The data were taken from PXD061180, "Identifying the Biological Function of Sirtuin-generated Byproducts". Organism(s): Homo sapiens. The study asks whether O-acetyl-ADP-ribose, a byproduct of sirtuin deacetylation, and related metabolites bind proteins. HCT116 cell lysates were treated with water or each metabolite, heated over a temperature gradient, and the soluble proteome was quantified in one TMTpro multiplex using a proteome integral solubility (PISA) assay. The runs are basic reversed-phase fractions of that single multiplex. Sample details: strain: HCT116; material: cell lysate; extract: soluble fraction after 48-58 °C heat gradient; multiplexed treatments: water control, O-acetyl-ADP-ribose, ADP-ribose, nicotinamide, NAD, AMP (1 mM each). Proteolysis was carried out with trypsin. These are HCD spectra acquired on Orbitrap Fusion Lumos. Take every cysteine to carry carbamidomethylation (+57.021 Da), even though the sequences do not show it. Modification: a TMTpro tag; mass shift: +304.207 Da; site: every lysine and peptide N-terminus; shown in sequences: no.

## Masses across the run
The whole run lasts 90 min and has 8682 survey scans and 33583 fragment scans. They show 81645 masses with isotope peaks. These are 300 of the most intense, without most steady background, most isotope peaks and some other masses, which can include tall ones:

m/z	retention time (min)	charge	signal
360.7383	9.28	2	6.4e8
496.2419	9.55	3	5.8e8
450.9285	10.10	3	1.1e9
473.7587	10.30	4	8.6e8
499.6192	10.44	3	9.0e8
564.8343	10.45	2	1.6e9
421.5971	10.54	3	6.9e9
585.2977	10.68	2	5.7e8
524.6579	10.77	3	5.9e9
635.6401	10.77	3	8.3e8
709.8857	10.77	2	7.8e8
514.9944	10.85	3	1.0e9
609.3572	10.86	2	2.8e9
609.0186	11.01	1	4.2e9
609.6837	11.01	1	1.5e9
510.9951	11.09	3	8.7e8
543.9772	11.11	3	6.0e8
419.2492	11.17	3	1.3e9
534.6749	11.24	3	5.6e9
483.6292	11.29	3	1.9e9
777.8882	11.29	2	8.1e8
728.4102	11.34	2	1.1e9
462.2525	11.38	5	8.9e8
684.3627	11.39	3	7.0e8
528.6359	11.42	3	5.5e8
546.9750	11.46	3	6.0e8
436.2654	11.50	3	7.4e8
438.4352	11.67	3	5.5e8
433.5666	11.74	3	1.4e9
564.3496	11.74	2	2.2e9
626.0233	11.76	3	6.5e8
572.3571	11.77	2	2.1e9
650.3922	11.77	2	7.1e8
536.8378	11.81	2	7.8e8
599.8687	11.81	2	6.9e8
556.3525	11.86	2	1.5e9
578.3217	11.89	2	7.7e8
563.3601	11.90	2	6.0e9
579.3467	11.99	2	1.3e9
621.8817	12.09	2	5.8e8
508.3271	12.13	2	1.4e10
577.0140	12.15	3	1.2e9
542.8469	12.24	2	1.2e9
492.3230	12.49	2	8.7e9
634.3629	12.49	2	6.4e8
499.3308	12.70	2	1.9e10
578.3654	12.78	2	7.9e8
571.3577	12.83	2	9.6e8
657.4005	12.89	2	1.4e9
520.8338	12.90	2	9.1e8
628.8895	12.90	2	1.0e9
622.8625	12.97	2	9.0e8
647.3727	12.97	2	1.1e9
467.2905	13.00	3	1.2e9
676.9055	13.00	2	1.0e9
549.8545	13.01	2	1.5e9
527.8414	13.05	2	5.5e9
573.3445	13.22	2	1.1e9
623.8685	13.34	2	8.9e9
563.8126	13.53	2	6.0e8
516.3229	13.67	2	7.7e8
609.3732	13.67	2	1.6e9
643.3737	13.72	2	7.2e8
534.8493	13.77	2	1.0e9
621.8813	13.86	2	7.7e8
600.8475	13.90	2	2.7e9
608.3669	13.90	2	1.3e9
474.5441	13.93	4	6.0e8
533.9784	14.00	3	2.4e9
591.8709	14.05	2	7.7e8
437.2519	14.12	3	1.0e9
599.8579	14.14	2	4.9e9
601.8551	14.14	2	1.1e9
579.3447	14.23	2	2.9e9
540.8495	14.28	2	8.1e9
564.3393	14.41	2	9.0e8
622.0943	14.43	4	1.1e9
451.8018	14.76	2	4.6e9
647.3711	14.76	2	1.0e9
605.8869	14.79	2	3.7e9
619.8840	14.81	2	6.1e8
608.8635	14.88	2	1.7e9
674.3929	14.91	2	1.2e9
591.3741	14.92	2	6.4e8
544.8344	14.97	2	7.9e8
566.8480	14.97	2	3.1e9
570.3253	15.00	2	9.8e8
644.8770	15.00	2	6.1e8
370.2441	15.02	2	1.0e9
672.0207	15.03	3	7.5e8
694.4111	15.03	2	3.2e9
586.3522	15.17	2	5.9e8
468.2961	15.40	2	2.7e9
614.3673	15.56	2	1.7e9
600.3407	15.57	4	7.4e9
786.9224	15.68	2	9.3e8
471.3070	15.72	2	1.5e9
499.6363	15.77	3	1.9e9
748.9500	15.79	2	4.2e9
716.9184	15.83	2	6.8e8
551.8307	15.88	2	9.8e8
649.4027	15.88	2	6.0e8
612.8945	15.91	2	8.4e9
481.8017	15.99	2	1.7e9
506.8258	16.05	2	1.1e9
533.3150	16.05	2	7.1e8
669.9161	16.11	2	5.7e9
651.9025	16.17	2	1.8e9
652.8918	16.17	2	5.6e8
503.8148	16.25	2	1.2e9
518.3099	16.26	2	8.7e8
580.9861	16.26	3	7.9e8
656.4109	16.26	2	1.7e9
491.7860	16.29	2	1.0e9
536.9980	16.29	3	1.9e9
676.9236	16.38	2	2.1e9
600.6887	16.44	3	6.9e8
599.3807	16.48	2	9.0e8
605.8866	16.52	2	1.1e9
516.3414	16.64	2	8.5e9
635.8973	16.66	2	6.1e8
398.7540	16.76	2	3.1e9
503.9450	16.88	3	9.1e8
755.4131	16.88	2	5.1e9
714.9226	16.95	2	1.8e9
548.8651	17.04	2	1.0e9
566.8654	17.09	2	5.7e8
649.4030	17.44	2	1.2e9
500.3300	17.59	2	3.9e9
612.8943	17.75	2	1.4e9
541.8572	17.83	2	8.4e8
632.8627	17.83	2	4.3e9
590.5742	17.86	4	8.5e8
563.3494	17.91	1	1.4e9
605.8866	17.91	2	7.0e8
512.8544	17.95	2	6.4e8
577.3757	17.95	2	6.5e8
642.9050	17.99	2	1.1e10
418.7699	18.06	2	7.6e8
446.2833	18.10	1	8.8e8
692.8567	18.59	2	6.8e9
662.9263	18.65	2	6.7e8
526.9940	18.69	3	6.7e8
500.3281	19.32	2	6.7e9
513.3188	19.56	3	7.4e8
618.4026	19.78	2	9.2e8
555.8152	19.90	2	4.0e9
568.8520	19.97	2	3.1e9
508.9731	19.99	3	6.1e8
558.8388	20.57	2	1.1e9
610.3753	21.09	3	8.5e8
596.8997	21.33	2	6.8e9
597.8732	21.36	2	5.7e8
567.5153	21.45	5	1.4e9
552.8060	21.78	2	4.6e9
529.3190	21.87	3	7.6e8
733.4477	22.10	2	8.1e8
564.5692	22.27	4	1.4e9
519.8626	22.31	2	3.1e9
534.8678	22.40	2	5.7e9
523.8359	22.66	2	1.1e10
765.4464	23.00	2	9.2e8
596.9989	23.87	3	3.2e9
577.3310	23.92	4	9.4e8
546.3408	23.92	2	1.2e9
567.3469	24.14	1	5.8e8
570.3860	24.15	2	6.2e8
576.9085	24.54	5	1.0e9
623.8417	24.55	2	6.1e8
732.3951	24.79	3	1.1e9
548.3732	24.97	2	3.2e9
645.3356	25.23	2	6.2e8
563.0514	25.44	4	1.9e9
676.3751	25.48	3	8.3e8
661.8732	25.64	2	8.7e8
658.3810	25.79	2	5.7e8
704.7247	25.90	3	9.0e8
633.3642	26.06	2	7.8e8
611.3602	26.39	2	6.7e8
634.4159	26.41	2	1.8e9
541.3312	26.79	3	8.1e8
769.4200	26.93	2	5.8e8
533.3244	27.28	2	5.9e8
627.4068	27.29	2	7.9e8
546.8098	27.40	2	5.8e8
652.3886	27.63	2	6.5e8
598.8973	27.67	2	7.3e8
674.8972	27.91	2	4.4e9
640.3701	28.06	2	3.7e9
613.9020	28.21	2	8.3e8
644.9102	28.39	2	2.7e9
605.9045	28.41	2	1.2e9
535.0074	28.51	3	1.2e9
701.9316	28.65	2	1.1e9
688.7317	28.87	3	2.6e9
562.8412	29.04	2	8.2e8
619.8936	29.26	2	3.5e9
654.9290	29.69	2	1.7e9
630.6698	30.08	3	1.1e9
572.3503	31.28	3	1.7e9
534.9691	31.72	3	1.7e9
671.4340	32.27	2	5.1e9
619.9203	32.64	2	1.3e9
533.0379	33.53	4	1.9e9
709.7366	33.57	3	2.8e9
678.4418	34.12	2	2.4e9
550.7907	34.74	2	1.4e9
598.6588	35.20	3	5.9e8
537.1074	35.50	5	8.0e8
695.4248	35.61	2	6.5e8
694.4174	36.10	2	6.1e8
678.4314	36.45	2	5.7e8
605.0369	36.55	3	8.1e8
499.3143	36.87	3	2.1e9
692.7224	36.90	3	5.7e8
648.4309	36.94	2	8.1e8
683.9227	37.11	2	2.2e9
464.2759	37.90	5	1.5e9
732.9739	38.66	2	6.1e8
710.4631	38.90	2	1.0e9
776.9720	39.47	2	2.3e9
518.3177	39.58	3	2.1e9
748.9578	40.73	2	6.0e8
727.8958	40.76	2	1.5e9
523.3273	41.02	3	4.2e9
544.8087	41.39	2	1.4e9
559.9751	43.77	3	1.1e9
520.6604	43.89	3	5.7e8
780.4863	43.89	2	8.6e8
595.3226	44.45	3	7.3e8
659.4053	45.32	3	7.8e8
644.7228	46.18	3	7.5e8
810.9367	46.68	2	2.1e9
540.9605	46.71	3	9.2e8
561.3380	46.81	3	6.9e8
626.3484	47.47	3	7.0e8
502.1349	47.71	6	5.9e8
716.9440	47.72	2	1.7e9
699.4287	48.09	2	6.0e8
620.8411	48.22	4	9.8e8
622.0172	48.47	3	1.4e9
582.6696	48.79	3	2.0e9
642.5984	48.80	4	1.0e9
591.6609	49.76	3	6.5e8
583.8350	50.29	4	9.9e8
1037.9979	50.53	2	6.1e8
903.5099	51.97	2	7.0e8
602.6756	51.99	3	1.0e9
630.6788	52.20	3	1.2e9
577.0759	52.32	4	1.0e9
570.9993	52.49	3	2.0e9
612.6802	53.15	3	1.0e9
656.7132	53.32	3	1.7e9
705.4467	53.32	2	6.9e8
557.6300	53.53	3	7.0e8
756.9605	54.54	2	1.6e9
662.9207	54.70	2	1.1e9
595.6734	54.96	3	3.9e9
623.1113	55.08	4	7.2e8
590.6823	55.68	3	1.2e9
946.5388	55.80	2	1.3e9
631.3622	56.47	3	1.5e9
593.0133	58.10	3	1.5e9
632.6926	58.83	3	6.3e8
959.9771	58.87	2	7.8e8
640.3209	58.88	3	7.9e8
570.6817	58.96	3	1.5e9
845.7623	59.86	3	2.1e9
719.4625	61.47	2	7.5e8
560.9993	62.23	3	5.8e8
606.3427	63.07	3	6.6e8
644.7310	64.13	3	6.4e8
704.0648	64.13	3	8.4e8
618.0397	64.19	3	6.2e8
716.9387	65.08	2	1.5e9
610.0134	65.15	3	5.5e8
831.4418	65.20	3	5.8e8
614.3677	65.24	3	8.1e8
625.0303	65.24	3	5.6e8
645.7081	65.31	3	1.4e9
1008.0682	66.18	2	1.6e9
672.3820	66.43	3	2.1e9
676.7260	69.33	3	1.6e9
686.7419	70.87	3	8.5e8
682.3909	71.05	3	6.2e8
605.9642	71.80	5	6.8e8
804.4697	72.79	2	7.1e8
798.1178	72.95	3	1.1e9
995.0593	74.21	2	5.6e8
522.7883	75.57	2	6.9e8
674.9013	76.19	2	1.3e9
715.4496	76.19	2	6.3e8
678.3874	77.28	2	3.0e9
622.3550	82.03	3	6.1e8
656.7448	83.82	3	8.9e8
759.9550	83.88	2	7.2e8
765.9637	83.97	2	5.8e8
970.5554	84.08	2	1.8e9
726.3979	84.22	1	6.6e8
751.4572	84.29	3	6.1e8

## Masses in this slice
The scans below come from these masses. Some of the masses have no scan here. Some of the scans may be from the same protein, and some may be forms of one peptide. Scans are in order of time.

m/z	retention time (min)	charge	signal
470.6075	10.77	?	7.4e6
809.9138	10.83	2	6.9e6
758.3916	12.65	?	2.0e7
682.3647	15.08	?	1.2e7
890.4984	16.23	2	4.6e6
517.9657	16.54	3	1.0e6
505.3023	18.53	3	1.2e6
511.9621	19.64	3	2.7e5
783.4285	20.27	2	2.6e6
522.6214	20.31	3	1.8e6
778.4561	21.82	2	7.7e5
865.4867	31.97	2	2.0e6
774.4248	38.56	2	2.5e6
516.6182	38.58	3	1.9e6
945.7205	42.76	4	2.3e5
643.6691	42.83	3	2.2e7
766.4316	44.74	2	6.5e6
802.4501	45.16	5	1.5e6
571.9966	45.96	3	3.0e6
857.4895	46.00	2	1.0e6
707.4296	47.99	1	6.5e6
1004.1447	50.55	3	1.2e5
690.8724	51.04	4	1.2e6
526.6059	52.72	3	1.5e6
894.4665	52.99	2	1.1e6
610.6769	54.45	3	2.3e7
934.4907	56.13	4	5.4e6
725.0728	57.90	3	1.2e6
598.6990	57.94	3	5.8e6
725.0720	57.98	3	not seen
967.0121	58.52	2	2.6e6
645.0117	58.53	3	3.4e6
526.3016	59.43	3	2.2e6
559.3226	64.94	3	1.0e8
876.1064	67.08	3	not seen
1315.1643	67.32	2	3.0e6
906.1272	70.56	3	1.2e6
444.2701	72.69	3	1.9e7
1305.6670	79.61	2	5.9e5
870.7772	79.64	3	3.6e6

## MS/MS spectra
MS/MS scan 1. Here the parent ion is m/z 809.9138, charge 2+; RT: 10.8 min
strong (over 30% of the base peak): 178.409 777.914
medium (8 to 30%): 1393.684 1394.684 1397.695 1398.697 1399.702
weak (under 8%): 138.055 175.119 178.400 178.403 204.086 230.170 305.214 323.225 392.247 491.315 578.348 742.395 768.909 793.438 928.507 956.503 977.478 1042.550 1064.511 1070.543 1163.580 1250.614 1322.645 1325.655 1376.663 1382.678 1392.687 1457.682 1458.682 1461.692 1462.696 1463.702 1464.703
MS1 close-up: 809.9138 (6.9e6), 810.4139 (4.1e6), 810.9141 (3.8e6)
Peptide: SVSSQYNM[+15.9949]AGVR
Confidence: 90%
Protein: Methylosome subunit pICln (CLNS1A, P54105)
Explained peaks:
y(1): 175.119
cleaved tag: 305.214
b(1): 392.247
b(2): 491.315
b(3): 578.348
parent-CH4SO 2+: 777.914
b(5): 793.438
a(6): 928.507
b(6): 956.503
y(9)-CH4SO: 977.478
a(7): 1042.550
y(10)-CH4SO: 1064.511
b(7): 1070.543
y(11)-CH4SO: 1163.580

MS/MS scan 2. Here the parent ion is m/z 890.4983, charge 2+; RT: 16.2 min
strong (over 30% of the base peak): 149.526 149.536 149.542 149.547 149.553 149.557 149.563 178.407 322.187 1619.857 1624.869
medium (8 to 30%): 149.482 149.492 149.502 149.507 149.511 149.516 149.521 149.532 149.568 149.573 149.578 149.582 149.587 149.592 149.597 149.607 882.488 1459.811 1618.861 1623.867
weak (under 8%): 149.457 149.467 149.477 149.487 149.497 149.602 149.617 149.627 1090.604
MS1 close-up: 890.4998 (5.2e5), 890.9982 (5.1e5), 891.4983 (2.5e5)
Peptide: AVSEGYKDFR
Confidence: 60%
Protein: Cytidine deaminase (CDA, P32320), if the peptide is right
Explained peaks:
y(2): 322.187

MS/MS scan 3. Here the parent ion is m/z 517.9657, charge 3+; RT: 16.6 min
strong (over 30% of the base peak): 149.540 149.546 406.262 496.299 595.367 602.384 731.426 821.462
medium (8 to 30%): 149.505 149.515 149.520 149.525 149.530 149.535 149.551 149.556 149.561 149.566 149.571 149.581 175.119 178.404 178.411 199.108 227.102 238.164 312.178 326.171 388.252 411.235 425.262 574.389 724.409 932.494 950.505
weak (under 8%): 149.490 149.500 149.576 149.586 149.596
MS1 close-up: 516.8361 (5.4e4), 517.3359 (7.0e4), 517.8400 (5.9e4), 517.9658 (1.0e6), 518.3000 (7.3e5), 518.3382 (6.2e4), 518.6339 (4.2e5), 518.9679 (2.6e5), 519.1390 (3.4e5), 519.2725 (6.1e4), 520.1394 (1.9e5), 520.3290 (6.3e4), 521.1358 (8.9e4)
Peptide: TPVEPEVAIHR
Confidence: 99%
Protein: Small ribosomal subunit protein uS10 (RPS20, P60866)
Explained peaks:
y(1): 175.119
int(EP-CO): 199.108
int(EP): 227.102
y(2): 312.178
int(PVE): 326.171
b(1): 406.262
y(7) 2+: 411.235
y(3): 425.262
y(4): 496.299
a(3): 574.389
y(5): 595.367
b(3): 602.384
y(6): 724.409
b(4): 731.426
y(7): 821.462
y(8)-H2O: 932.494
y(8): 950.505

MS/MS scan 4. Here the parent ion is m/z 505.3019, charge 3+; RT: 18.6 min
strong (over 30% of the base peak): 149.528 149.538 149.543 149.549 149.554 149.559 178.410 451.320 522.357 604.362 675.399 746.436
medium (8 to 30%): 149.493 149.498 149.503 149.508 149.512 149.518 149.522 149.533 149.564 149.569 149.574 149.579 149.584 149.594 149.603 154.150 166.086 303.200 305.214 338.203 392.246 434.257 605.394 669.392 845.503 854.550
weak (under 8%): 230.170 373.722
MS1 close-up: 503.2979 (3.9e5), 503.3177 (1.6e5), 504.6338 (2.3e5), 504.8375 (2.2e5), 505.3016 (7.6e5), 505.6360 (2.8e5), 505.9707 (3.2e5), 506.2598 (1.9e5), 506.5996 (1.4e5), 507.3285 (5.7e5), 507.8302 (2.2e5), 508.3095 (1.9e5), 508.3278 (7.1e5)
Peptide: EAVAAVM[+15.9949]AK
Confidence: 99%
Protein: Arginine--tRNA ligase, cytoplasmic (RARS1, P54136)
Explained peaks:
cleaved tag: 305.214
b(1): 434.257
y(1): 451.320
y(2): 522.357
b(3): 604.362
y(3)-CH4SO: 605.394
y(3): 669.392
b(4): 675.399
b(5): 746.436
b(6): 845.503

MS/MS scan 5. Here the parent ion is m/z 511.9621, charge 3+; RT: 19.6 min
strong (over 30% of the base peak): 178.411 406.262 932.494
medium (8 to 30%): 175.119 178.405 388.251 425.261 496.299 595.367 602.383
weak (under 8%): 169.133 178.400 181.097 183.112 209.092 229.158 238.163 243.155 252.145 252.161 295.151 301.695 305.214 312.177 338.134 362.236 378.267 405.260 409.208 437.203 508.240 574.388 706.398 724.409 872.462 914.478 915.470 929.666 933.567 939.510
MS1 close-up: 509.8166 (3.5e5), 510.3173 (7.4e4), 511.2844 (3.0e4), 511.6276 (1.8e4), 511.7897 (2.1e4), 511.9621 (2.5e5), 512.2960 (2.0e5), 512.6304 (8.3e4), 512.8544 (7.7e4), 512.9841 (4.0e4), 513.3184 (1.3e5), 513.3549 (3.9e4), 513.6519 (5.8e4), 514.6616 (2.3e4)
Against scan 3, the neutral mass is about 18.01 Da lighter. The peaks in common include scan 3's b(1), b(3), y(1), y(2), y(3), y(4), y(5) and y(6). Shifted by that mass: scan 3's y(8) to 932.494.
Peptide: TPVE[-18.0106]PEVAIHR
Confidence: 75%
Alternative assignments: TPVEPE[-18.0106]VAIHR, probability 10%
Protein: Small ribosomal subunit protein uS10 (RPS20, P60866)
Explained peaks for the first candidate:
y(1): 175.119
int(E[-18.0106]P-CO): 181.097
int(E[-18.0106]P): 209.092
y(2)-NH3: 295.151
cleaved tag: 305.214
y(2): 312.177
int(E[-18.0106]PE): 338.134
a(1): 378.267
b(1): 406.262
y(3): 425.261
int(VE[-18.0106]PE): 437.203
y(4): 496.299
a(3): 574.388
y(5): 595.367
b(3): 602.383
y(6)-H2O: 706.398
y(6): 724.409
y(8)-H2O: 914.478
y(8)-NH3: 915.470
y(8): 932.494
b(6): 939.510

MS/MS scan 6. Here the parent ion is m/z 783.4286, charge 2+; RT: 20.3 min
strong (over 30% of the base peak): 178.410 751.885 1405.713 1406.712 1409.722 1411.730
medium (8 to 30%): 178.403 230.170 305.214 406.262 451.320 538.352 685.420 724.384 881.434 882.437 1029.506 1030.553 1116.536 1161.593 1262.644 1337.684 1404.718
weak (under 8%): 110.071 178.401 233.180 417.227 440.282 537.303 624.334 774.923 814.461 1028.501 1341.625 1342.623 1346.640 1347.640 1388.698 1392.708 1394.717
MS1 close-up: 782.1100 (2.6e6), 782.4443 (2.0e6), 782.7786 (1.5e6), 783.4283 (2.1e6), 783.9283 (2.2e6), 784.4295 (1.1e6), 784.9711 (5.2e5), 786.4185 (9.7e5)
Peptide: TMSQEFSK
Confidence: 99%
Protein: E3 ubiquitin-protein ligase BRE1A (RNF20, Q5VTR2)
Explained peaks:
cleaved tag: 305.214
b(1): 406.262
y(1): 451.320
b(2): 537.303
y(2): 538.352
b(3): 624.334
y(3): 685.420
y(4): 814.461
b(5): 881.434
b(6): 1028.501

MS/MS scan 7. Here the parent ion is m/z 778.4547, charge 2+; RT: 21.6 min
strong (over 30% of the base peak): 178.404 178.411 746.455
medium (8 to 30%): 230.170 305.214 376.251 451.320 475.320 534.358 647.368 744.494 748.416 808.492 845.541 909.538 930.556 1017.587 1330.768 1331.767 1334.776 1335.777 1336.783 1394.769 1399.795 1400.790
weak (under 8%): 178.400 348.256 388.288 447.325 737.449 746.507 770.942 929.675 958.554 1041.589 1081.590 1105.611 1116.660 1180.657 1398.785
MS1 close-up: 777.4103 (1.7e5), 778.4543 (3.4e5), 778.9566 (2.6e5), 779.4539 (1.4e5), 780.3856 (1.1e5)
Peptide: AVGDTPIM[+15.9949]K
Confidence: 99%
Protein: Ubiquitin-like protein ATG12 (ATG12, O94817)
Explained peaks:
cleaved tag: 305.214
a(1): 348.256
b(1): 376.251
a(2): 447.325
y(1): 451.320
b(2): 475.320
y(2)-CH4SO: 534.358
b(4): 647.368
y(4)-CH4SO: 744.494
parent-CH4SO 2+: 746.455
b(5): 748.416
y(4): 808.492
y(5)-CH4SO: 845.541
y(5): 909.538
a(7): 930.556
b(7): 958.554
y(7)-CH4SO: 1017.587
b(8)-CH4SO: 1041.589
y(7): 1081.590
y(8)-CH4SO: 1116.660
y(8): 1180.657

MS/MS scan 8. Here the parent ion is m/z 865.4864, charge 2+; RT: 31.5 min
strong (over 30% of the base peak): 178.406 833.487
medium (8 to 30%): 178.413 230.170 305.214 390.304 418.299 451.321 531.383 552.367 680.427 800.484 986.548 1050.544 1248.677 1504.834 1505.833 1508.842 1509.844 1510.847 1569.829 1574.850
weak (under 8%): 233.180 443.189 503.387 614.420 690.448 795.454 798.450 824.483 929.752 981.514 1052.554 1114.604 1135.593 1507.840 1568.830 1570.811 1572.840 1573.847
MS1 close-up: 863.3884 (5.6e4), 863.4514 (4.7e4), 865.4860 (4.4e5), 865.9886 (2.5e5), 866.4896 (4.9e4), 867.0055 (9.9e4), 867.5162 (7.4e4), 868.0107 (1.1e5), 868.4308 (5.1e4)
Peptide: ILM[+15.9949]ADADGATK
Confidence: 99%
Protein: Dolichyl-phosphate beta-glucosyltransferase (ALG5, Q9Y673)
Explained peaks:
cleaved tag: 305.214
a(1): 390.304
b(1): 418.299
y(1): 451.321
a(2): 503.387
b(2): 531.383
y(2): 552.367
b(3)-CH4SO: 614.420
y(4): 680.427
y(5): 795.454
b(5)-CH4SO: 800.484
parent-CH4SO 2+: 833.487
y(7): 981.514
b(7)-CH4SO: 986.548
b(7): 1050.544
y(8): 1052.554
b(9)-CH4SO: 1114.604
y(9)-CH4SO: 1135.593
y(10)-CH4SO: 1248.677

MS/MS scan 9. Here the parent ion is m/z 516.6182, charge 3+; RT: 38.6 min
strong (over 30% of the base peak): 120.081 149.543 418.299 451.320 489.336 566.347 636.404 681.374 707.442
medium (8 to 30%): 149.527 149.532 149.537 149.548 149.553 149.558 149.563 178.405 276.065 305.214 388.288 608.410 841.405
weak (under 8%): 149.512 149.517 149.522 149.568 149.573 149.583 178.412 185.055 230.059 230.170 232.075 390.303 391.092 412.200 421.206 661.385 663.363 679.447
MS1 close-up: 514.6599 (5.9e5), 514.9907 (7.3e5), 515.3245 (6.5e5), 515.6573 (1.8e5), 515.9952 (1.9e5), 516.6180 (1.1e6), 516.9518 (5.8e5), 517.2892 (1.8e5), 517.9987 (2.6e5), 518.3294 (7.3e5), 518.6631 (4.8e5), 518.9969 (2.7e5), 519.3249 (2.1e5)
Peptide: LAFACDDK
Confidence: 99%
Protein: THO complex subunit 3 (THOC3, Q96J01)
Explained peaks:
imm. F: 120.081
int(AC): 232.075
int(CD): 276.065
cleaved tag: 305.214
a(1): 390.303
int(CDD): 391.092
y(4)-H2O 2+: 412.200
b(1): 418.299
y(4) 2+: 421.206
y(1): 451.320
b(2): 489.336
y(2): 566.347
a(3): 608.410
b(3): 636.404
y(3)-H2O: 663.363
a(4): 679.447
y(3): 681.374
b(4): 707.442
y(4): 841.405

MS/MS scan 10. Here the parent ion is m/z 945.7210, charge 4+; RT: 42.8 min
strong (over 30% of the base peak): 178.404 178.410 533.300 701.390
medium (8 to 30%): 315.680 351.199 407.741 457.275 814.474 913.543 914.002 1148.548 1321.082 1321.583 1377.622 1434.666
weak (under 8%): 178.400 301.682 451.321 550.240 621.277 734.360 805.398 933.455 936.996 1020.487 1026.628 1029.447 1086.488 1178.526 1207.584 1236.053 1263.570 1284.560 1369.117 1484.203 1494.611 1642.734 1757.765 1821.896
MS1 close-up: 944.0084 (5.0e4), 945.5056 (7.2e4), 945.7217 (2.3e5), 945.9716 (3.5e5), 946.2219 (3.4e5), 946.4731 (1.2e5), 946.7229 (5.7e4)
Peptide: NNPAIVIIGNNGQIHYDHQNDGASQALASCQR
Confidence: 99%
Protein: Protein ERGIC-53 (LMAN1, P49257)
Explained peaks:
b(2): 533.300
y(4): 550.240
y(5): 621.277
b(4): 701.390
y(6): 734.360
y(7): 805.398
b(5): 814.474
b(6): 913.543
y(8): 933.455
y(9): 1020.487
b(7): 1026.628
y(18) 2+: 1029.447
y(11): 1148.548
y(21) 2+: 1178.526
y(12): 1263.570
y(24) 2+: 1321.082
y(24) 2+ isotope: 1321.583
y(25)-NH3 2+: 1369.117
y(13): 1377.622
y(15): 1642.734
y(16): 1757.765

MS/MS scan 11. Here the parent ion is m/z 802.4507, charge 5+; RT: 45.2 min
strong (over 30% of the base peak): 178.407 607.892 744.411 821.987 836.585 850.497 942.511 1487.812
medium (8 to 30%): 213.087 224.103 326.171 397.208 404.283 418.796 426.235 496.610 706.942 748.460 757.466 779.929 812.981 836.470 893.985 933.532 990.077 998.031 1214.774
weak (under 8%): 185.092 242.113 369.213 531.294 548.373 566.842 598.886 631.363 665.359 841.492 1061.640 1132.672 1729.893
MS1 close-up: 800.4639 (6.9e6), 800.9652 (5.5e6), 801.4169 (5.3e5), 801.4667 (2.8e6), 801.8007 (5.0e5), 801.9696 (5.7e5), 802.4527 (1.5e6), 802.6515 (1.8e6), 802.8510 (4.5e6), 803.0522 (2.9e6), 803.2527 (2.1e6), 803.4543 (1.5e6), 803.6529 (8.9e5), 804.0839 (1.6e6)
Peptide: VKPPPSPTTEGPSLQPDLAPEEAAGTQRPK
Confidence: 99%
Protein: PALM2-AKAP2 fusion protein (PALM2AKAP2, Q9Y2D5)
Explained peaks:
int(PS): 185.092
int(PD): 213.087
int(GPS-H2O): 224.103
int(GPS): 242.113
int(PDL): 326.171
int(PDLA): 397.208
b(1): 404.283
b(2) 2+: 418.796
int(PSLQ): 426.235
y(11) 3+: 496.610
y(2): 548.373
y(8) 2+: 566.842
b(6)-H2O 2+: 598.886
b(6) 2+: 607.892
y(9) 2+: 631.363
b(8) 2+: 706.942
y(11) 2+: 744.411
b(9)-H2O 2+: 748.460
b(9) 2+: 757.466
y(12) 2+: 779.929
b(10)-H2O 2+: 812.981
b(10) 2+: 821.987
y(13) 2+: 836.470
b(2): 836.585
b(11)-H2O 2+: 841.492
b(11) 2+: 850.497
y(14) 2+: 893.985
b(13)-H2O 2+: 933.532
y(15) 2+: 942.511
b(14)-H2O 2+: 990.077
y(16)-NH3 2+: 998.031
y(7): 1061.640
y(8): 1132.672
b(6): 1214.774
y(11): 1487.812

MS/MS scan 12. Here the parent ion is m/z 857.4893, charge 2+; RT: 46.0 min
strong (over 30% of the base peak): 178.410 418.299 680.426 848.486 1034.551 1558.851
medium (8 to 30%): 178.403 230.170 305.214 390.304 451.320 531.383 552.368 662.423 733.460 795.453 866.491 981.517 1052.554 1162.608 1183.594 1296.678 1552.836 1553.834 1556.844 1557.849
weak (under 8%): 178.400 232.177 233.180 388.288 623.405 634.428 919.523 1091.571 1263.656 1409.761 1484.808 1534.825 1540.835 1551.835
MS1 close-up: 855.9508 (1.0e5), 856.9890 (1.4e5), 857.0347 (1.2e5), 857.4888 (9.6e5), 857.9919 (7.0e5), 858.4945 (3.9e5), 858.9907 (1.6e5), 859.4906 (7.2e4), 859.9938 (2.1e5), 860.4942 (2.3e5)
Compared with scan 8, this peptide measures about 15.99 Da lighter. Shared peaks include that scan's b(1), b(2), y(1), y(2), y(4), y(5), y(7) and y(8). Moved by the same mass: that scan's b(7) to 1034.551.
Peptide: ILMADADGATK
Confidence: 99%
Protein: Dolichyl-phosphate beta-glucosyltransferase (ALG5, Q9Y673)
Explained peaks:
cleaved tag: 305.214
a(1): 390.304
b(1): 418.299
y(1): 451.320
b(2): 531.383
y(2): 552.368
y(3): 623.405
a(3): 634.428
b(3): 662.423
y(4): 680.426
b(4): 733.460
y(5): 795.453
b(5): 848.486
y(6): 866.491
b(6): 919.523
y(7): 981.517
b(7): 1034.551
y(8): 1052.554
b(8): 1091.571
b(9): 1162.608
y(9): 1183.594
b(10): 1263.656
y(10): 1296.678

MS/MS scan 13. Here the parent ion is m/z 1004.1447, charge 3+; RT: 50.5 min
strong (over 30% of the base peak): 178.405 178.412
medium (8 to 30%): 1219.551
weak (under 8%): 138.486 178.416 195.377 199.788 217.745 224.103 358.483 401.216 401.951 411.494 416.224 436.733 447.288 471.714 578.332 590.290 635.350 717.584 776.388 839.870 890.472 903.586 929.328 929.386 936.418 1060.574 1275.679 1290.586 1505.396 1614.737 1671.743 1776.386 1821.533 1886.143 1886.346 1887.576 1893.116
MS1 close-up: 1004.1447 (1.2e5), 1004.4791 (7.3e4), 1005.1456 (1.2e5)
Peptide: AAMGPSALGQSGPGSM[+15.9949]APWCSVSSGPSR
Confidence: 65%
Alternative assignments: AAMGPSALGQSGP[+15.9949]GSMAPWCSVSSGPSR, probability 20%
Protein: THO complex subunit 3 (THOC3, Q96J01)
Explained peaks for the first candidate:
y(4): 416.224
b(2): 447.288
b(3): 578.332
y(6): 590.290
b(4): 635.350
y(8): 776.388
y(16) 2+: 839.870
b(7): 890.472
y(9): 936.418
b(9): 1060.574
y(11): 1219.551
b(11): 1275.679
y(12): 1290.586
y(16)-CH4SO: 1614.737
y(17)-CH4SO: 1671.743

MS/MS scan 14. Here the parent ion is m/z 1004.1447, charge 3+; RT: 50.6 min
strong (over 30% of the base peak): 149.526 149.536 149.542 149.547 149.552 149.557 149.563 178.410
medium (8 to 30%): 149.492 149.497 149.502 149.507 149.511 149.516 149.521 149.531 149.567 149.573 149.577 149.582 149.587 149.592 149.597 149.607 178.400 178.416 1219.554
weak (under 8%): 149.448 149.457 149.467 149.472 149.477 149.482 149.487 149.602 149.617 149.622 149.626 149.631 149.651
Peptide: AAM[+15.9949]GPSALGQSGPGSMAPWCSVSSGPSR
Confidence: 40%
Alternative assignments: AAMGPSALGQSGPGSM[+15.9949]APWCSVSSGPSR, probability 15%
Protein: THO complex subunit 3 (THOC3, Q96J01), if the peptide is right
Explained peaks for the first candidate:
y(11): 1219.554

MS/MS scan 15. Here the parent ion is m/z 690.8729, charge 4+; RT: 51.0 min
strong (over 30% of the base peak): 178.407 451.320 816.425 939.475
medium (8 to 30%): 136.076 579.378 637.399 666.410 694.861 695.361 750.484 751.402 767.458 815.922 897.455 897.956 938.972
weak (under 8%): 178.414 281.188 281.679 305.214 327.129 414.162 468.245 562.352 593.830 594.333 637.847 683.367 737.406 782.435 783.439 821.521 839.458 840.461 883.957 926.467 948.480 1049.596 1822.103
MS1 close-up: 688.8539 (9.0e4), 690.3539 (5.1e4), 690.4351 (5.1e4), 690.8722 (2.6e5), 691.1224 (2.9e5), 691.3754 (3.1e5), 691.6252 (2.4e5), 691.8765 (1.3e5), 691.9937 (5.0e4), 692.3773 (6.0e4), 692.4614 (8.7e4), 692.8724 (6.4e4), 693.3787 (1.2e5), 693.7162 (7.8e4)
Peptide: GAYSVGPLHSDLEYTVTSQK
Confidence: 99%
Protein: BOS complex subunit NOMO1 (NOMO1, Q15155) (or a close relative)
Explained peaks:
imm. Y: 136.076
y(2)-NH3 2+: 281.679
cleaved tag: 305.214
y(1): 451.320
y(2)-NH3: 562.352
y(2): 579.378
b(9) 2+: 593.830
b(9) 2+ isotope: 594.333
y(3): 666.410
b(4): 683.367
b(11) 2+: 694.861
b(12) 2+: 751.402
y(4): 767.458
b(5): 782.435
b(13) 2+: 815.922
b(13) 2+ isotope: 816.425
b(6): 839.458
b(14) 2+: 897.455
b(14) 2+ isotope: 897.956
b(15)-H2O 2+: 938.972
b(8): 1049.596

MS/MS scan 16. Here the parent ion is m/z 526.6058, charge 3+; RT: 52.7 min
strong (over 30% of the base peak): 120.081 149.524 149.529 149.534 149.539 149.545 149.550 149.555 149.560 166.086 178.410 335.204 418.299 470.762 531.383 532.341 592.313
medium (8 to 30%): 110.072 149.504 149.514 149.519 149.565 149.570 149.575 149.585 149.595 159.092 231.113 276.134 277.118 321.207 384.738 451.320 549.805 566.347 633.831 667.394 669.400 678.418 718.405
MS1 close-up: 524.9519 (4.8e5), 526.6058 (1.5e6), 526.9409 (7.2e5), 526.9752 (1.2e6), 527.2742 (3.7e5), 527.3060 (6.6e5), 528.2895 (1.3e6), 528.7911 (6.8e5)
Peptide: LNHVGDWGTQF
Confidence: 99%
Protein: Arginine--tRNA ligase, cytoplasmic (RARS1, P54136)
Explained peaks:
imm. H: 110.072
imm. F: 120.081
imm. W: 159.092
y(1): 166.086
y(2)-H2O: 276.134
y(2)-NH3: 277.118
b(3) 2+: 335.204
b(4) 2+: 384.738
b(1): 418.299
b(6) 2+: 470.762
b(2): 532.341
b(8) 2+: 592.313
b(9)-H2O 2+: 633.831
b(3): 669.400

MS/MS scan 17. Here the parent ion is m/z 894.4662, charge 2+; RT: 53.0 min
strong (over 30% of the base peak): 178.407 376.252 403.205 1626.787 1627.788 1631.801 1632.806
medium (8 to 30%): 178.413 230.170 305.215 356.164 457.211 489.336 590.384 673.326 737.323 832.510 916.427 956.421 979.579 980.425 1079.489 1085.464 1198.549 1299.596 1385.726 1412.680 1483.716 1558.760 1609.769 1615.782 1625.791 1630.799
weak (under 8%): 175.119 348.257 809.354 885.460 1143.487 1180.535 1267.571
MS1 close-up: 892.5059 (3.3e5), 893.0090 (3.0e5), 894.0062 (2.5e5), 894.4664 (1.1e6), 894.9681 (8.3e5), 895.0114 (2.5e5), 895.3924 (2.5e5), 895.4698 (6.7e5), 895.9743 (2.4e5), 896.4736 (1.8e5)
Peptide: AITLEFYQDGNGR
Confidence: 99%
Protein: BOS complex subunit NOMO1 (NOMO1, Q15155) (or a close relative)
Explained peaks:
y(1): 175.119
cleaved tag: 305.215
a(1): 348.257
b(1): 376.252
y(4): 403.205
b(2): 489.336
b(3): 590.384
y(7): 809.354
b(5): 832.510
parent-H2O 2+: 885.460
y(8): 956.421
b(6): 979.579
y(9): 1085.464
y(10)-H2O: 1180.535
y(10): 1198.549
y(11): 1299.596
b(9): 1385.726
y(12): 1412.680

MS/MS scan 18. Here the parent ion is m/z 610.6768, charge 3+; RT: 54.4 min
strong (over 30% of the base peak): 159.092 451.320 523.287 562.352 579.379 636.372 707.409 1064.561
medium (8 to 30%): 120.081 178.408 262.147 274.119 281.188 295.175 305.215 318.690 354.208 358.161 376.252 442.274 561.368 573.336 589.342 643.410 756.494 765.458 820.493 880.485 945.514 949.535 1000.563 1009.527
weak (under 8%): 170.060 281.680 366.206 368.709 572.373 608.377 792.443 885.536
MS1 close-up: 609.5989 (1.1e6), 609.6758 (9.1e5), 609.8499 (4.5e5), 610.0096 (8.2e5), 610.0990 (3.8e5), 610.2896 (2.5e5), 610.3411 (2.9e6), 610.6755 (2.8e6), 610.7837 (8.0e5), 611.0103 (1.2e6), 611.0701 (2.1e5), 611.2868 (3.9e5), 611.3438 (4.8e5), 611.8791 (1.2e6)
Peptide: AM[+15.9949]LAIEDWQK selected as M+1
Confidence: 99%
Protein: EH domain-binding protein 1-like protein 1 (EHBP1L1, Q8N3D4) (or a close relative)
Explained peaks:
imm. W: 159.092
y(2)-NH3 2+: 281.680
cleaved tag: 305.215
int(IED): 358.161
b(1): 376.252
y(1): 451.320
b(2): 523.287
y(2)-H2O: 561.368
y(2)-NH3: 562.352
b(3)-CH4SO: 572.373
y(2): 579.379
a(3): 608.377
b(3): 636.372
b(4)-CH4SO: 643.410
b(4): 707.409
b(5)-CH4SO: 756.494
y(3): 765.458
b(5): 820.493
y(4): 880.485
b(6)-CH4SO: 885.536
b(6): 949.535
b(7)-CH4SO: 1000.563
y(5): 1009.527
b(7): 1064.561

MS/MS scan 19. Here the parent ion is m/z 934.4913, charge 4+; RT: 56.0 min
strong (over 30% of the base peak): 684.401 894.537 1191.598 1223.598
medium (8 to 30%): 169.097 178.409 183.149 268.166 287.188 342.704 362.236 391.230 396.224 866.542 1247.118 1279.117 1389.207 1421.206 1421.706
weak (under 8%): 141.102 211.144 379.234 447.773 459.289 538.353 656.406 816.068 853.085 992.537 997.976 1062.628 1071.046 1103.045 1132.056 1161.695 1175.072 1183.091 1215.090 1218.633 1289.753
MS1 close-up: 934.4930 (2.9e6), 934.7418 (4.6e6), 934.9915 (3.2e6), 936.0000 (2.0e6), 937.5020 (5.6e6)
Peptide: GPPQPLPAVQPSGPINM[+15.9949]EETRPEGSYFSK
Confidence: 90%
Protein: PALM2-AKAP2 fusion protein (PALM2AKAP2, Q9Y2D5)
Explained peaks:
int(PA-CO): 141.102
int(PA): 169.097
int(PL-CO): 183.149
int(PL): 211.144
int(PAV): 268.166
b(1): 362.236
int(PLPA): 379.234
int(PAVQ): 396.224
b(2): 459.289
y(2): 538.353
a(4): 656.406
b(4): 684.401
y(19) 3+: 816.068
a(6): 866.542
b(6): 894.537
y(6): 992.537
y(14) 2+: 997.976
b(8): 1062.628
y(16)-CH4SO 2+: 1071.046
y(16) 2+: 1103.045
b(9): 1161.695
y(18) 2+: 1175.072
y(19)-CH4SO 2+: 1191.598
y(19)-NH3 2+: 1215.090
y(8): 1218.633
y(19) 2+: 1223.598
y(20)-NH3 2+: 1279.117
b(10): 1289.753
y(23)-CH4SO 2+: 1389.207
y(23) 2+: 1421.206
y(23) 2+ isotope: 1421.706

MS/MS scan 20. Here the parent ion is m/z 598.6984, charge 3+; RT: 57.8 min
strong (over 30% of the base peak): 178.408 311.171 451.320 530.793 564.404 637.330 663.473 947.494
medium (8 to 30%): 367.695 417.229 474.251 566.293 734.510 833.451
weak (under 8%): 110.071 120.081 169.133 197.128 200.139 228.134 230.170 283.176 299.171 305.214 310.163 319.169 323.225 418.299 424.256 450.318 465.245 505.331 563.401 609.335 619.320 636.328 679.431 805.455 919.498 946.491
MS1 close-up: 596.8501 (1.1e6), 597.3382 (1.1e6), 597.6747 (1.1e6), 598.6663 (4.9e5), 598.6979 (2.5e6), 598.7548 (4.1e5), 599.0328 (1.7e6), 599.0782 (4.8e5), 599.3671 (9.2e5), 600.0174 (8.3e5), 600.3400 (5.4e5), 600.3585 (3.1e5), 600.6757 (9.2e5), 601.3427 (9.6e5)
Peptide: CTAPVNIAVIK
Confidence: 99%
Protein: Diphosphomevalonate decarboxylase (MVD, P53602)
Explained peaks:
int(PV-CO): 169.133
int(PV): 197.128
int(NI-CO): 200.139
int(NI): 228.134
int(NIA): 299.171
cleaved tag: 305.214
int(PVN): 311.171
int(PVNI): 424.256
y(1): 451.320
b(1): 465.245
y(2): 564.404
b(2): 566.293
a(3): 609.335
b(3)-H2O: 619.320
b(3): 637.330
y(3): 663.473
y(4): 734.510
a(5): 805.455
b(5): 833.451
a(6): 919.498
b(6): 947.494

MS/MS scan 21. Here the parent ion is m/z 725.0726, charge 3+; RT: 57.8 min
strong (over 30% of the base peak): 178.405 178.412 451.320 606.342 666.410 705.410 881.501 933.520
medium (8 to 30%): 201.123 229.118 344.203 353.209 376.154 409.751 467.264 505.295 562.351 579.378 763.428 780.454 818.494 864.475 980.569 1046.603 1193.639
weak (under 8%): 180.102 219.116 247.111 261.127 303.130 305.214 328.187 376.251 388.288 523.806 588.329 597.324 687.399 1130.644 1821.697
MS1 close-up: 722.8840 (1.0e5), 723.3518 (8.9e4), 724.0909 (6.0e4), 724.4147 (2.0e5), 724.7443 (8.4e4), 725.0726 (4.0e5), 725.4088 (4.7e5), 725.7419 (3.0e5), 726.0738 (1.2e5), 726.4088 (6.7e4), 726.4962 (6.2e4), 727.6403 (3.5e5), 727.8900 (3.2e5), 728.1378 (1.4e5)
Peptide: AETVLDLM[+15.9949]VTNSQK
Confidence: 99%
Protein: Ankyrin repeat and SOCS box protein 6 (ASB6, Q9NWX5)
Explained peaks:
int(TV): 201.123
int(M[+15.9949]V-CO): 219.116
int(LD): 229.118
int(M[+15.9949]V): 247.111
int(LM[+15.9949]): 261.127
int(TNS): 303.130
cleaved tag: 305.214
int(VLD): 328.187
int(DLM[+15.9949]): 376.154
b(1): 376.251
y(1): 451.320
b(2): 505.295
y(2)-NH3: 562.351
y(2): 579.378
b(3)-H2O: 588.329
b(3): 606.342
y(3): 666.410
b(4)-H2O: 687.399
b(4): 705.410
y(4)-NH3: 763.428
y(4): 780.454
b(5): 818.494
y(5)-NH3: 864.475
y(5): 881.501
b(6): 933.520
y(6): 980.569
b(7): 1046.603
b(8): 1193.639

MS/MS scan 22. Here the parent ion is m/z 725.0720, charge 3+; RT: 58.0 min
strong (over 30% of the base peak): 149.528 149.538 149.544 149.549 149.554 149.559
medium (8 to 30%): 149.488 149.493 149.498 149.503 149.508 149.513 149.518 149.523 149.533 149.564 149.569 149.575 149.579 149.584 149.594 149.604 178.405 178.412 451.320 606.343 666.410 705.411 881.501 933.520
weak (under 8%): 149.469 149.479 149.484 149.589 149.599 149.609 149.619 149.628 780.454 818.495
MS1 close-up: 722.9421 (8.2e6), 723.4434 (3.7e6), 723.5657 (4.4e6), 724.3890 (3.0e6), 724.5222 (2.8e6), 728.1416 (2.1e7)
The same precursor as scan 21 and at about the same time. The peaks in common include scan 21's b(3), b(4), b(5), b(6), y(1), y(3), y(4) and y(5).
Peptide: AETVLDLM[+15.9949]VTNSQK
Confidence: 90%
Protein: Ankyrin repeat and SOCS box protein 6 (ASB6, Q9NWX5)
Explained peaks:
y(1): 451.320
b(3): 606.343
y(3): 666.410
b(4): 705.411
y(4): 780.454
b(5): 818.495
y(5): 881.501
b(6): 933.520

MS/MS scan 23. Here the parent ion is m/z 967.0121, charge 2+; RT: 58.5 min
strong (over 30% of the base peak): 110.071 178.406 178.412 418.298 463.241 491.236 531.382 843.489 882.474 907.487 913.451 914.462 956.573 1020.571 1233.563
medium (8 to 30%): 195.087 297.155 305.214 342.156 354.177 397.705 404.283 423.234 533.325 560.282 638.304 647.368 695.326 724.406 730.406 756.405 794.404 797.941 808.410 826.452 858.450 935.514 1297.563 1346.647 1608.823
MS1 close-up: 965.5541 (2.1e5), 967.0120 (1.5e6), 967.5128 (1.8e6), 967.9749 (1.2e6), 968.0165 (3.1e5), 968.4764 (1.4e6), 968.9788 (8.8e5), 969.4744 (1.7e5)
Peptide: VENM[+15.9949]IIPAQGHFGIS
Confidence: 99%
Protein: Protein ERGIC-53 (LMAN1, P49257)
Explained peaks:
imm. H: 110.071
int(PAQ): 297.155
cleaved tag: 305.214
int(GHF): 342.156
int(PAQG): 354.177
b(1): 404.283
int(PAQGH): 491.236
b(2): 533.325
y(5): 560.282
int(PAQGHF): 638.304
b(3): 647.368
b(4)-CH4SO: 730.406
b(4): 794.404
b(5)-CH4SO: 843.489
b(5): 907.487
y(9): 913.451
b(6)-CH4SO: 956.573
b(6): 1020.571

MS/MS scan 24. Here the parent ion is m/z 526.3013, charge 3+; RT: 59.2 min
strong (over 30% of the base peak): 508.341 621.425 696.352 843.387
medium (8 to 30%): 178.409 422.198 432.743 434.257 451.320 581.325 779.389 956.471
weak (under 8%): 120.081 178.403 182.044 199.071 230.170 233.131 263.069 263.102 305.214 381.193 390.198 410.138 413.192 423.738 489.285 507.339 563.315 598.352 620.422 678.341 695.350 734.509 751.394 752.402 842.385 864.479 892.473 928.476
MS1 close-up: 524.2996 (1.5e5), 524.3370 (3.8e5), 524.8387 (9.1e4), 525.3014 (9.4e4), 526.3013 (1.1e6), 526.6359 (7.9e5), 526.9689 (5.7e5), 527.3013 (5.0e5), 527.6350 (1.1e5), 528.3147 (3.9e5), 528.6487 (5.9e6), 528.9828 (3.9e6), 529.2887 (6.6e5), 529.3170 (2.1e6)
Peptide: EFDM[+15.9949]ILGK
Confidence: 99%
Protein: Nuclear pore complex protein Nup93 (NUP93, Q8N1F7)
Explained peaks:
imm. F: 120.081
int(DM[+15.9949]): 263.069
int(FD): 263.102
cleaved tag: 305.214
int(FDM[+15.9949]): 410.138
b(1): 434.257
y(1): 451.320
y(2): 508.341
b(2)-H2O: 563.315
b(2): 581.325
y(3): 621.425
b(3)-H2O: 678.341
b(3): 696.352
y(4): 734.509
b(4)-CH4SO: 779.389
b(4): 843.387
b(5)-CH4SO: 892.473
a(5): 928.476
b(5): 956.471

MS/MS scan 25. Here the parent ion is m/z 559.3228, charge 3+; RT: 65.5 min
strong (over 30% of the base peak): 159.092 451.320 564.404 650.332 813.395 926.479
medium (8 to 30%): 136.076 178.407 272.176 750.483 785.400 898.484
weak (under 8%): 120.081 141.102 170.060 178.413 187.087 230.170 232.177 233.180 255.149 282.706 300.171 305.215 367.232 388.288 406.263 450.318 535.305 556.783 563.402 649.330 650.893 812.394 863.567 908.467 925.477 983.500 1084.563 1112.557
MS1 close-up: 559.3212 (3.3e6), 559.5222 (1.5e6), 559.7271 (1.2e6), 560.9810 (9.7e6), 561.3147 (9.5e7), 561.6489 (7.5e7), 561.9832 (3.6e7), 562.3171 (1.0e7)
Peptide: TEDYLWLK
Confidence: 99%
Protein: Nuclear pore complex protein Nup93 (NUP93, Q8N1F7)
Explained peaks:
imm. Y: 136.076
imm. W: 159.092
int(LW-CO): 272.176
y(2) 2+: 282.706
int(LW): 300.171
cleaved tag: 305.215
y(3)-NH3 2+: 367.232
b(1): 406.263
y(1): 451.320
b(2): 535.305
y(2): 564.404
b(3): 650.332
y(3): 750.483
a(4): 785.400
b(4): 813.395
y(4): 863.567
a(5): 898.484
b(5)-H2O: 908.467
b(5): 926.479
a(6): 1084.563
b(6): 1112.557

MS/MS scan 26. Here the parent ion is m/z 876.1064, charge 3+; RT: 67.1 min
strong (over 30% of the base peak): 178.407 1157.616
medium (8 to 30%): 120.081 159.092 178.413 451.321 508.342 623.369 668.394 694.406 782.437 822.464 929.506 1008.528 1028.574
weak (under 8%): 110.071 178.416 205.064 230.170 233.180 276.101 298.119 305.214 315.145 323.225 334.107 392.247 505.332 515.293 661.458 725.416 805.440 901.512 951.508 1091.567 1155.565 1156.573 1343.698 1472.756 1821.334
Peptide: SLYGGFVEWQM[+15.9949]GEQADGK
Confidence: 99%
Protein: Diphosphomevalonate decarboxylase (MVD, P53602)
Explained peaks:
imm. F: 120.081
imm. W: 159.092
int(M[+15.9949]G): 205.064
int(QM[+15.9949]): 276.101
cleaved tag: 305.214
int(WQ): 315.145
int(M[+15.9949]GE): 334.107
b(1): 392.247
y(1): 451.321
b(2): 505.332
y(2): 508.342
y(3): 623.369
b(3): 668.394
y(4): 694.406
b(4): 725.416
b(5): 782.437
y(5)-NH3: 805.440
y(5): 822.464
a(6): 901.512
b(6): 929.506
y(6): 951.508
y(7): 1008.528
b(7): 1028.574
y(8)-CH4SO: 1091.567
y(8): 1155.565
y(8) isotope: 1156.573
b(8): 1157.616
b(9): 1343.698

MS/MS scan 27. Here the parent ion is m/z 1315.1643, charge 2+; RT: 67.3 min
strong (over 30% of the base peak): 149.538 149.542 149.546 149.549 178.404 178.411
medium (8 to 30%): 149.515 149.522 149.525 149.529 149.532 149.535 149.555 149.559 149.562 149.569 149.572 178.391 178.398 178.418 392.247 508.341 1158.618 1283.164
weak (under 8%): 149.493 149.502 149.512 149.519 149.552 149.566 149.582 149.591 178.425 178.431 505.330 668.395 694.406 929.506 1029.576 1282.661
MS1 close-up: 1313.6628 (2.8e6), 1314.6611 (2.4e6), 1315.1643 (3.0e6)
Peptide: SLYGGFVEWQM[+15.9949]GEQADGK selected as M+3
Confidence: 75%
Alternative assignments: SLYGGFVEW[+15.9949]QMGEQADGK selected as M+3, probability 5%
Protein: Diphosphomevalonate decarboxylase (MVD, P53602), if the peptide is right
Explained peaks for the first candidate:
b(1): 392.247
b(2): 505.330
y(2): 508.341
b(3): 668.395
y(4): 694.406
b(6): 929.506

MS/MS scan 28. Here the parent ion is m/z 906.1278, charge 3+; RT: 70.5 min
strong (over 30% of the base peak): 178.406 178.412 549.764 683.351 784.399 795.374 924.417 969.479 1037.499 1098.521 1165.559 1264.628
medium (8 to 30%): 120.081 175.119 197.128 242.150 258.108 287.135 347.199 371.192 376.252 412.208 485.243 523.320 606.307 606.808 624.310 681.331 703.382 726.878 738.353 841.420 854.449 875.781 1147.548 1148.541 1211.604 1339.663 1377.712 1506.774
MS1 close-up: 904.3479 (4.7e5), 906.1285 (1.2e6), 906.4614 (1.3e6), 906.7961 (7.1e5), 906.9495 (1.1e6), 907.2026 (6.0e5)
Peptide: AFCTGQELQLVQLEGGGGAGTYR
Confidence: 99%
Protein: EH domain-binding protein 1-like protein 1 (EHBP1L1, Q8N3D4)
Explained peaks:
imm. F: 120.081
y(1): 175.119
int(LQ): 242.150
int(QE): 258.108
int(TGQ): 287.135
int(QEL): 371.192
b(1): 376.252
b(2): 523.320
y(6): 624.310
y(7): 681.331
b(3): 683.351
y(8): 738.353
b(4): 784.399
y(9): 795.374
b(5): 841.420
y(10): 924.417
b(6): 969.479
y(11): 1037.499
b(7): 1098.521
y(12)-H2O: 1147.548
y(12)-NH3: 1148.541
y(12): 1165.559
b(8): 1211.604
y(13): 1264.628
b(9): 1339.663
y(14): 1377.712

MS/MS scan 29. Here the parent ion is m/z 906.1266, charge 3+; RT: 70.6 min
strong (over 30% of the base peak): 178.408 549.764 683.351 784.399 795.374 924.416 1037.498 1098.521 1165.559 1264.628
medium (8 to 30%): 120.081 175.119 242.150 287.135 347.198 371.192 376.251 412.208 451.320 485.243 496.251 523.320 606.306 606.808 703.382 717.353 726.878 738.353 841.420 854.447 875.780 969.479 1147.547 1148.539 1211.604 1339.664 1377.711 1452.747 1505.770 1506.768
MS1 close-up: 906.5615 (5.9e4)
Same precursor as scan 28 and at about the same time. The peaks in common include that scan's y(1), y(8), y(9), y(10), y(11), y(12), y(13) and y(14).
Peptide: AFCTGQELQLVQLEGGGGAGTYR
Confidence: 99%
Protein: EH domain-binding protein 1-like protein 1 (EHBP1L1, Q8N3D4)
Explained peaks:
imm. F: 120.081
y(1): 175.119
int(LQ): 242.150
int(TGQ): 287.135
int(QEL): 371.192
b(1): 376.251
y(4): 496.251
b(2): 523.320
b(3): 683.351
y(8): 738.353
b(4): 784.399
y(9): 795.374
b(5): 841.420
y(10): 924.416
b(6): 969.479
y(11): 1037.498
b(7): 1098.521
y(12)-H2O: 1147.547
y(12)-NH3: 1148.539
y(12): 1165.559
b(8): 1211.604
y(13): 1264.628
b(9): 1339.664
y(14): 1377.711
b(10): 1452.747
y(15): 1505.770
y(15) isotope: 1506.768

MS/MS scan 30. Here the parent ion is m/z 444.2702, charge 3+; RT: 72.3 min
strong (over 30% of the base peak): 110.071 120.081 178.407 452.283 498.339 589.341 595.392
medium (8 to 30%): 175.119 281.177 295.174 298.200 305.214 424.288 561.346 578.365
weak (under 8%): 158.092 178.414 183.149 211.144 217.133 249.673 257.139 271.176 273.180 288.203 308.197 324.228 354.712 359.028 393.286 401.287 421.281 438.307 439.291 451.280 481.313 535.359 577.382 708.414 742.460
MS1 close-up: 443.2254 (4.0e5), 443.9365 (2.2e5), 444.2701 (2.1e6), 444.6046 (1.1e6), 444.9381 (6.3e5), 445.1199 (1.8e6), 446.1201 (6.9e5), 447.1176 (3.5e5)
Peptide: FHFPPLLR
Confidence: 99%
Protein: BOS complex subunit NOMO1 (NOMO1, Q15155) (or a close relative)
Explained peaks:
imm. H: 110.071
imm. F: 120.081
y(1)-NH3: 158.092
y(1): 175.119
int(PL-CO): 183.149
int(PL): 211.144
y(4) 2+: 249.673
y(2)-NH3: 271.176
y(2): 288.203
b(2) 2+: 295.174
y(5) 2+: 298.200
cleaved tag: 305.214
int(PPL): 308.197
int(PLL): 324.228
y(3): 401.287
int(PPLL): 421.281
a(1): 424.288
b(1): 452.283
y(4)-NH3: 481.313
y(4): 498.339
a(2): 561.346
y(5)-NH3: 578.365
b(2): 589.341
y(5): 595.392
a(3): 708.414
y(6): 742.460

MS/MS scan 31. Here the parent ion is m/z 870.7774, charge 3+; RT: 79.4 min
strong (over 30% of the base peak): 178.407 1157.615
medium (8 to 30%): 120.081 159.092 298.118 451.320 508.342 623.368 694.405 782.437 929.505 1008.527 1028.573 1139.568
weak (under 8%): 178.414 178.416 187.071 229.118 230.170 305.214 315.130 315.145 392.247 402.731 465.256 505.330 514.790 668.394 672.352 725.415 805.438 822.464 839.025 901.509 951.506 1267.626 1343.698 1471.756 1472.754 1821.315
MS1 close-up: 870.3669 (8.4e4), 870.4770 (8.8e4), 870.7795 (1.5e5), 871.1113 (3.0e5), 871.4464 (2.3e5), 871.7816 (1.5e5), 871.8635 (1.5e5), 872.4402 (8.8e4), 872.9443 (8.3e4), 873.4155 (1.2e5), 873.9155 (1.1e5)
Compared with scan 26, the neutral mass is about 15.99 Da lighter. The peaks in common include that scan's b(9), y(1), y(2), y(3), y(4), y(5), y(6) and y(7). Shifted by that mass: that scan's y(8) to 1139.568.
Peptide: SLYGGFVEWQMGEQADGK
Confidence: 99%
Protein: Diphosphomevalonate decarboxylase (MVD, P53602)
Explained peaks:
imm. F: 120.081
imm. W: 159.092
int(GE): 187.071
int(VE): 229.118
cleaved tag: 305.214
int(GEQ): 315.130
int(WQ): 315.145
b(1): 392.247
y(5)-H2O 2+: 402.731
y(1): 451.320
b(2): 505.330
y(2): 508.342
y(3): 623.368
b(3): 668.394
y(4): 694.405
b(4): 725.415
b(5): 782.437
y(5)-NH3: 805.438
y(5): 822.464
a(6): 901.509
b(6): 929.505
y(6): 951.506
y(7): 1008.527
b(7): 1028.573
y(8): 1139.568
b(8): 1157.615
y(9): 1267.626
b(9): 1343.698
b(10): 1471.756
b(10) isotope: 1472.754

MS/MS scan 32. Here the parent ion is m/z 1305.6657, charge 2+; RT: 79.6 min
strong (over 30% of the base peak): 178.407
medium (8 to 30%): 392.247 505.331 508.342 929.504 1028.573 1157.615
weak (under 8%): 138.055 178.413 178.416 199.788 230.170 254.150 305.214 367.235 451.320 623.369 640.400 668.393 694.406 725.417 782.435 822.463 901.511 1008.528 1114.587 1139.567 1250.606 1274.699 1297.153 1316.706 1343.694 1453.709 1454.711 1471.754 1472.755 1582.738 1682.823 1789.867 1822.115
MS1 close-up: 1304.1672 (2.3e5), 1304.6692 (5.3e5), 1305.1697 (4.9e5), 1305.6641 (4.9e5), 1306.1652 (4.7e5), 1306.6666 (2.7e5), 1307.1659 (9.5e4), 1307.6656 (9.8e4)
Same neutral mass as scan 31, in a different charge state and at about the same time. Recurring here: scan 31's b(10), y(1), y(2), y(3), y(4), y(5), y(7) and y(8).
Peptide: SLYGGFVEWQMGEQADGK
Confidence: 99%
Protein: Diphosphomevalonate decarboxylase (MVD, P53602)
Explained peaks:
cleaved tag: 305.214
b(1): 392.247
y(1): 451.320
b(2): 505.331
y(2): 508.342
y(3): 623.369
a(3): 640.400
b(3): 668.393
y(4): 694.406
b(4): 725.417
b(5): 782.435
y(5): 822.463
a(6): 901.511
b(6): 929.504
y(7): 1008.528
b(7): 1028.573
y(8): 1139.567
b(8): 1157.615
y(9)-NH3: 1250.606
parent-NH3 2+: 1297.153
b(9): 1343.694
y(10): 1453.709
y(10) isotope: 1454.711
b(10): 1471.754
b(10) isotope: 1472.755
y(11): 1582.738

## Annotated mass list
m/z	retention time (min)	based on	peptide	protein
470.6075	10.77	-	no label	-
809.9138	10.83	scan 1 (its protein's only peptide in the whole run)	SVSSQYNM[+15.9949]AGVR	CLNS1A (rests on one peptide)
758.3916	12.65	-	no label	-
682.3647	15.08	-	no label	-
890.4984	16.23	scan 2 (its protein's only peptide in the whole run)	AVSEGYKDFR (uncertain)	CDA, if the peptide is right (rests on one peptide)
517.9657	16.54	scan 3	TPVEPEVAIHR	RPS20
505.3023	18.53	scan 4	EAVAAVM[+15.9949]AK	RARS1
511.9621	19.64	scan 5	TPVE[-18.0106]PEVAIHR (site uncertain)	RPS20
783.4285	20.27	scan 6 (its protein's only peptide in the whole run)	TMSQEFSK	RNF20 (rests on one peptide)
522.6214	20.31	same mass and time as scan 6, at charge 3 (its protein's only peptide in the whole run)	TMSQEFSK	RNF20 (rests on one peptide)
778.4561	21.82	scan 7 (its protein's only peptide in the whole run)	AVGDTPIM[+15.9949]K	ATG12 (rests on one peptide)
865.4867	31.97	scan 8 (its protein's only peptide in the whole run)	ILM[+15.9949]ADADGATK	ALG5 (rests on one peptide)
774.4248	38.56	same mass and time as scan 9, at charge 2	LAFACDDK	THOC3
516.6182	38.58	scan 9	LAFACDDK	THOC3
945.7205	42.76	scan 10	NNPAIVIIGNNGQIHYDHQNDGASQALASCQR	LMAN1
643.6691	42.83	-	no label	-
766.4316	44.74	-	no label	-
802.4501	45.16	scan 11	VKPPPSPTTEGPSLQPDLAPEEAAGTQRPK	PALM2AKAP2
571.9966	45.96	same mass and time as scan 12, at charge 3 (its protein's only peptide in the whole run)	ILMADADGATK	ALG5 (rests on one peptide)
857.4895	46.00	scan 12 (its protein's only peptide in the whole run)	ILMADADGATK	ALG5 (rests on one peptide)
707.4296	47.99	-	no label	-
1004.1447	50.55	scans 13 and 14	AAMGPSALGQSGPGSM[+15.9949]APWCSVSSGPSR (site uncertain)	THOC3
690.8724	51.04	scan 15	GAYSVGPLHSDLEYTVTSQK	NOMO1 (or a close relative)
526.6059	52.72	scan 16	LNHVGDWGTQF	RARS1
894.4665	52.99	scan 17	AITLEFYQDGNGR	NOMO1 (or a close relative)
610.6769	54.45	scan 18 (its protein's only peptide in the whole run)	AM[+15.9949]LAIEDWQK selected as M+1	EHBP1L1 (or a close relative) (rests on one peptide)
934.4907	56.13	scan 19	GPPQPLPAVQPSGPINM[+15.9949]EETRPEGSYFSK	PALM2AKAP2
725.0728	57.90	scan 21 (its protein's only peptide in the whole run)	AETVLDLM[+15.9949]VTNSQK	ASB6 (rests on one peptide)
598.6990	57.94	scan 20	CTAPVNIAVIK	MVD
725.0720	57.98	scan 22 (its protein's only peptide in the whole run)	AETVLDLM[+15.9949]VTNSQK	ASB6 (rests on one peptide)
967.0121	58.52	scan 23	VENM[+15.9949]IIPAQGHFGIS	LMAN1
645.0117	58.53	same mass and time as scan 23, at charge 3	VENM[+15.9949]IIPAQGHFGIS	LMAN1
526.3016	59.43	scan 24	EFDM[+15.9949]ILGK	NUP93
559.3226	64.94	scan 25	TEDYLWLK	NUP93
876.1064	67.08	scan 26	SLYGGFVEWQM[+15.9949]GEQADGK	MVD
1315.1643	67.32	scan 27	SLYGGFVEWQM[+15.9949]GEQADGK selected as M+3 (uncertain)	MVD, if the peptide is right
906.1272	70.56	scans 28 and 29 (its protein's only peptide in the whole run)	AFCTGQELQLVQLEGGGGAGTYR	EHBP1L1 (rests on one peptide)
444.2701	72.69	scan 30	FHFPPLLR	NOMO1 (or a close relative)
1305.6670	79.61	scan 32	SLYGGFVEWQMGEQADGK	MVD
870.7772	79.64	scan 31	SLYGGFVEWQMGEQADGK	MVD

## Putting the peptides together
- Scans 4 and 16: 2 peptides of Arginine--tRNA ligase, cytoplasmic (RARS1, P54136). These scans cover residues 235-245 and 639-647 of its 660 residues.
- Scans 9 and 13: 2 peptides of THO complex subunit 3 (THOC3, Q96J01). These scans cover residues 6-33 and 322-329 of its 351 residues. Scan 14 may belong here too.
- Scans 10 and 23: 2 peptides of Protein ERGIC-53 (LMAN1, P49257). These scans cover residues 161-192 and 233-247 of its 510 residues.
- Scans 11 and 19: 2 peptides of PALM2-AKAP2 fusion protein (PALM2AKAP2, Q9Y2D5). These scans cover residues 886-914 and 1004-1033 of its 1103 residues.
- Scans 15, 17 and 30: 3 peptides of BOS complex subunit NOMO1 (NOMO1, Q15155). These scans cover residues 599-611, 836-855 and 1098-1105 of its 1222 residues. Each could also come from a close relative.
- Scans 18, 28 and 29: 2 peptides of EH domain-binding protein 1-like protein 1 (EHBP1L1, Q8N3D4). These scans cover residues 1139-1161 and 1447-1456 of its 1523 residues. 1 of the peptides could also come from a close relative.
- Scans 20, 26, 31 and 32: 2 peptides of Diphosphomevalonate decarboxylase (MVD, P53602). These scans cover residues 12-22 and 162-179 of its 400 residues. Scan 27 may belong here too.
- Scans 24 and 25: 2 peptides of Nuclear pore complex protein Nup93 (NUP93, Q8N1F7). These scans cover residues 410-417 and 579-586 of its 819 residues.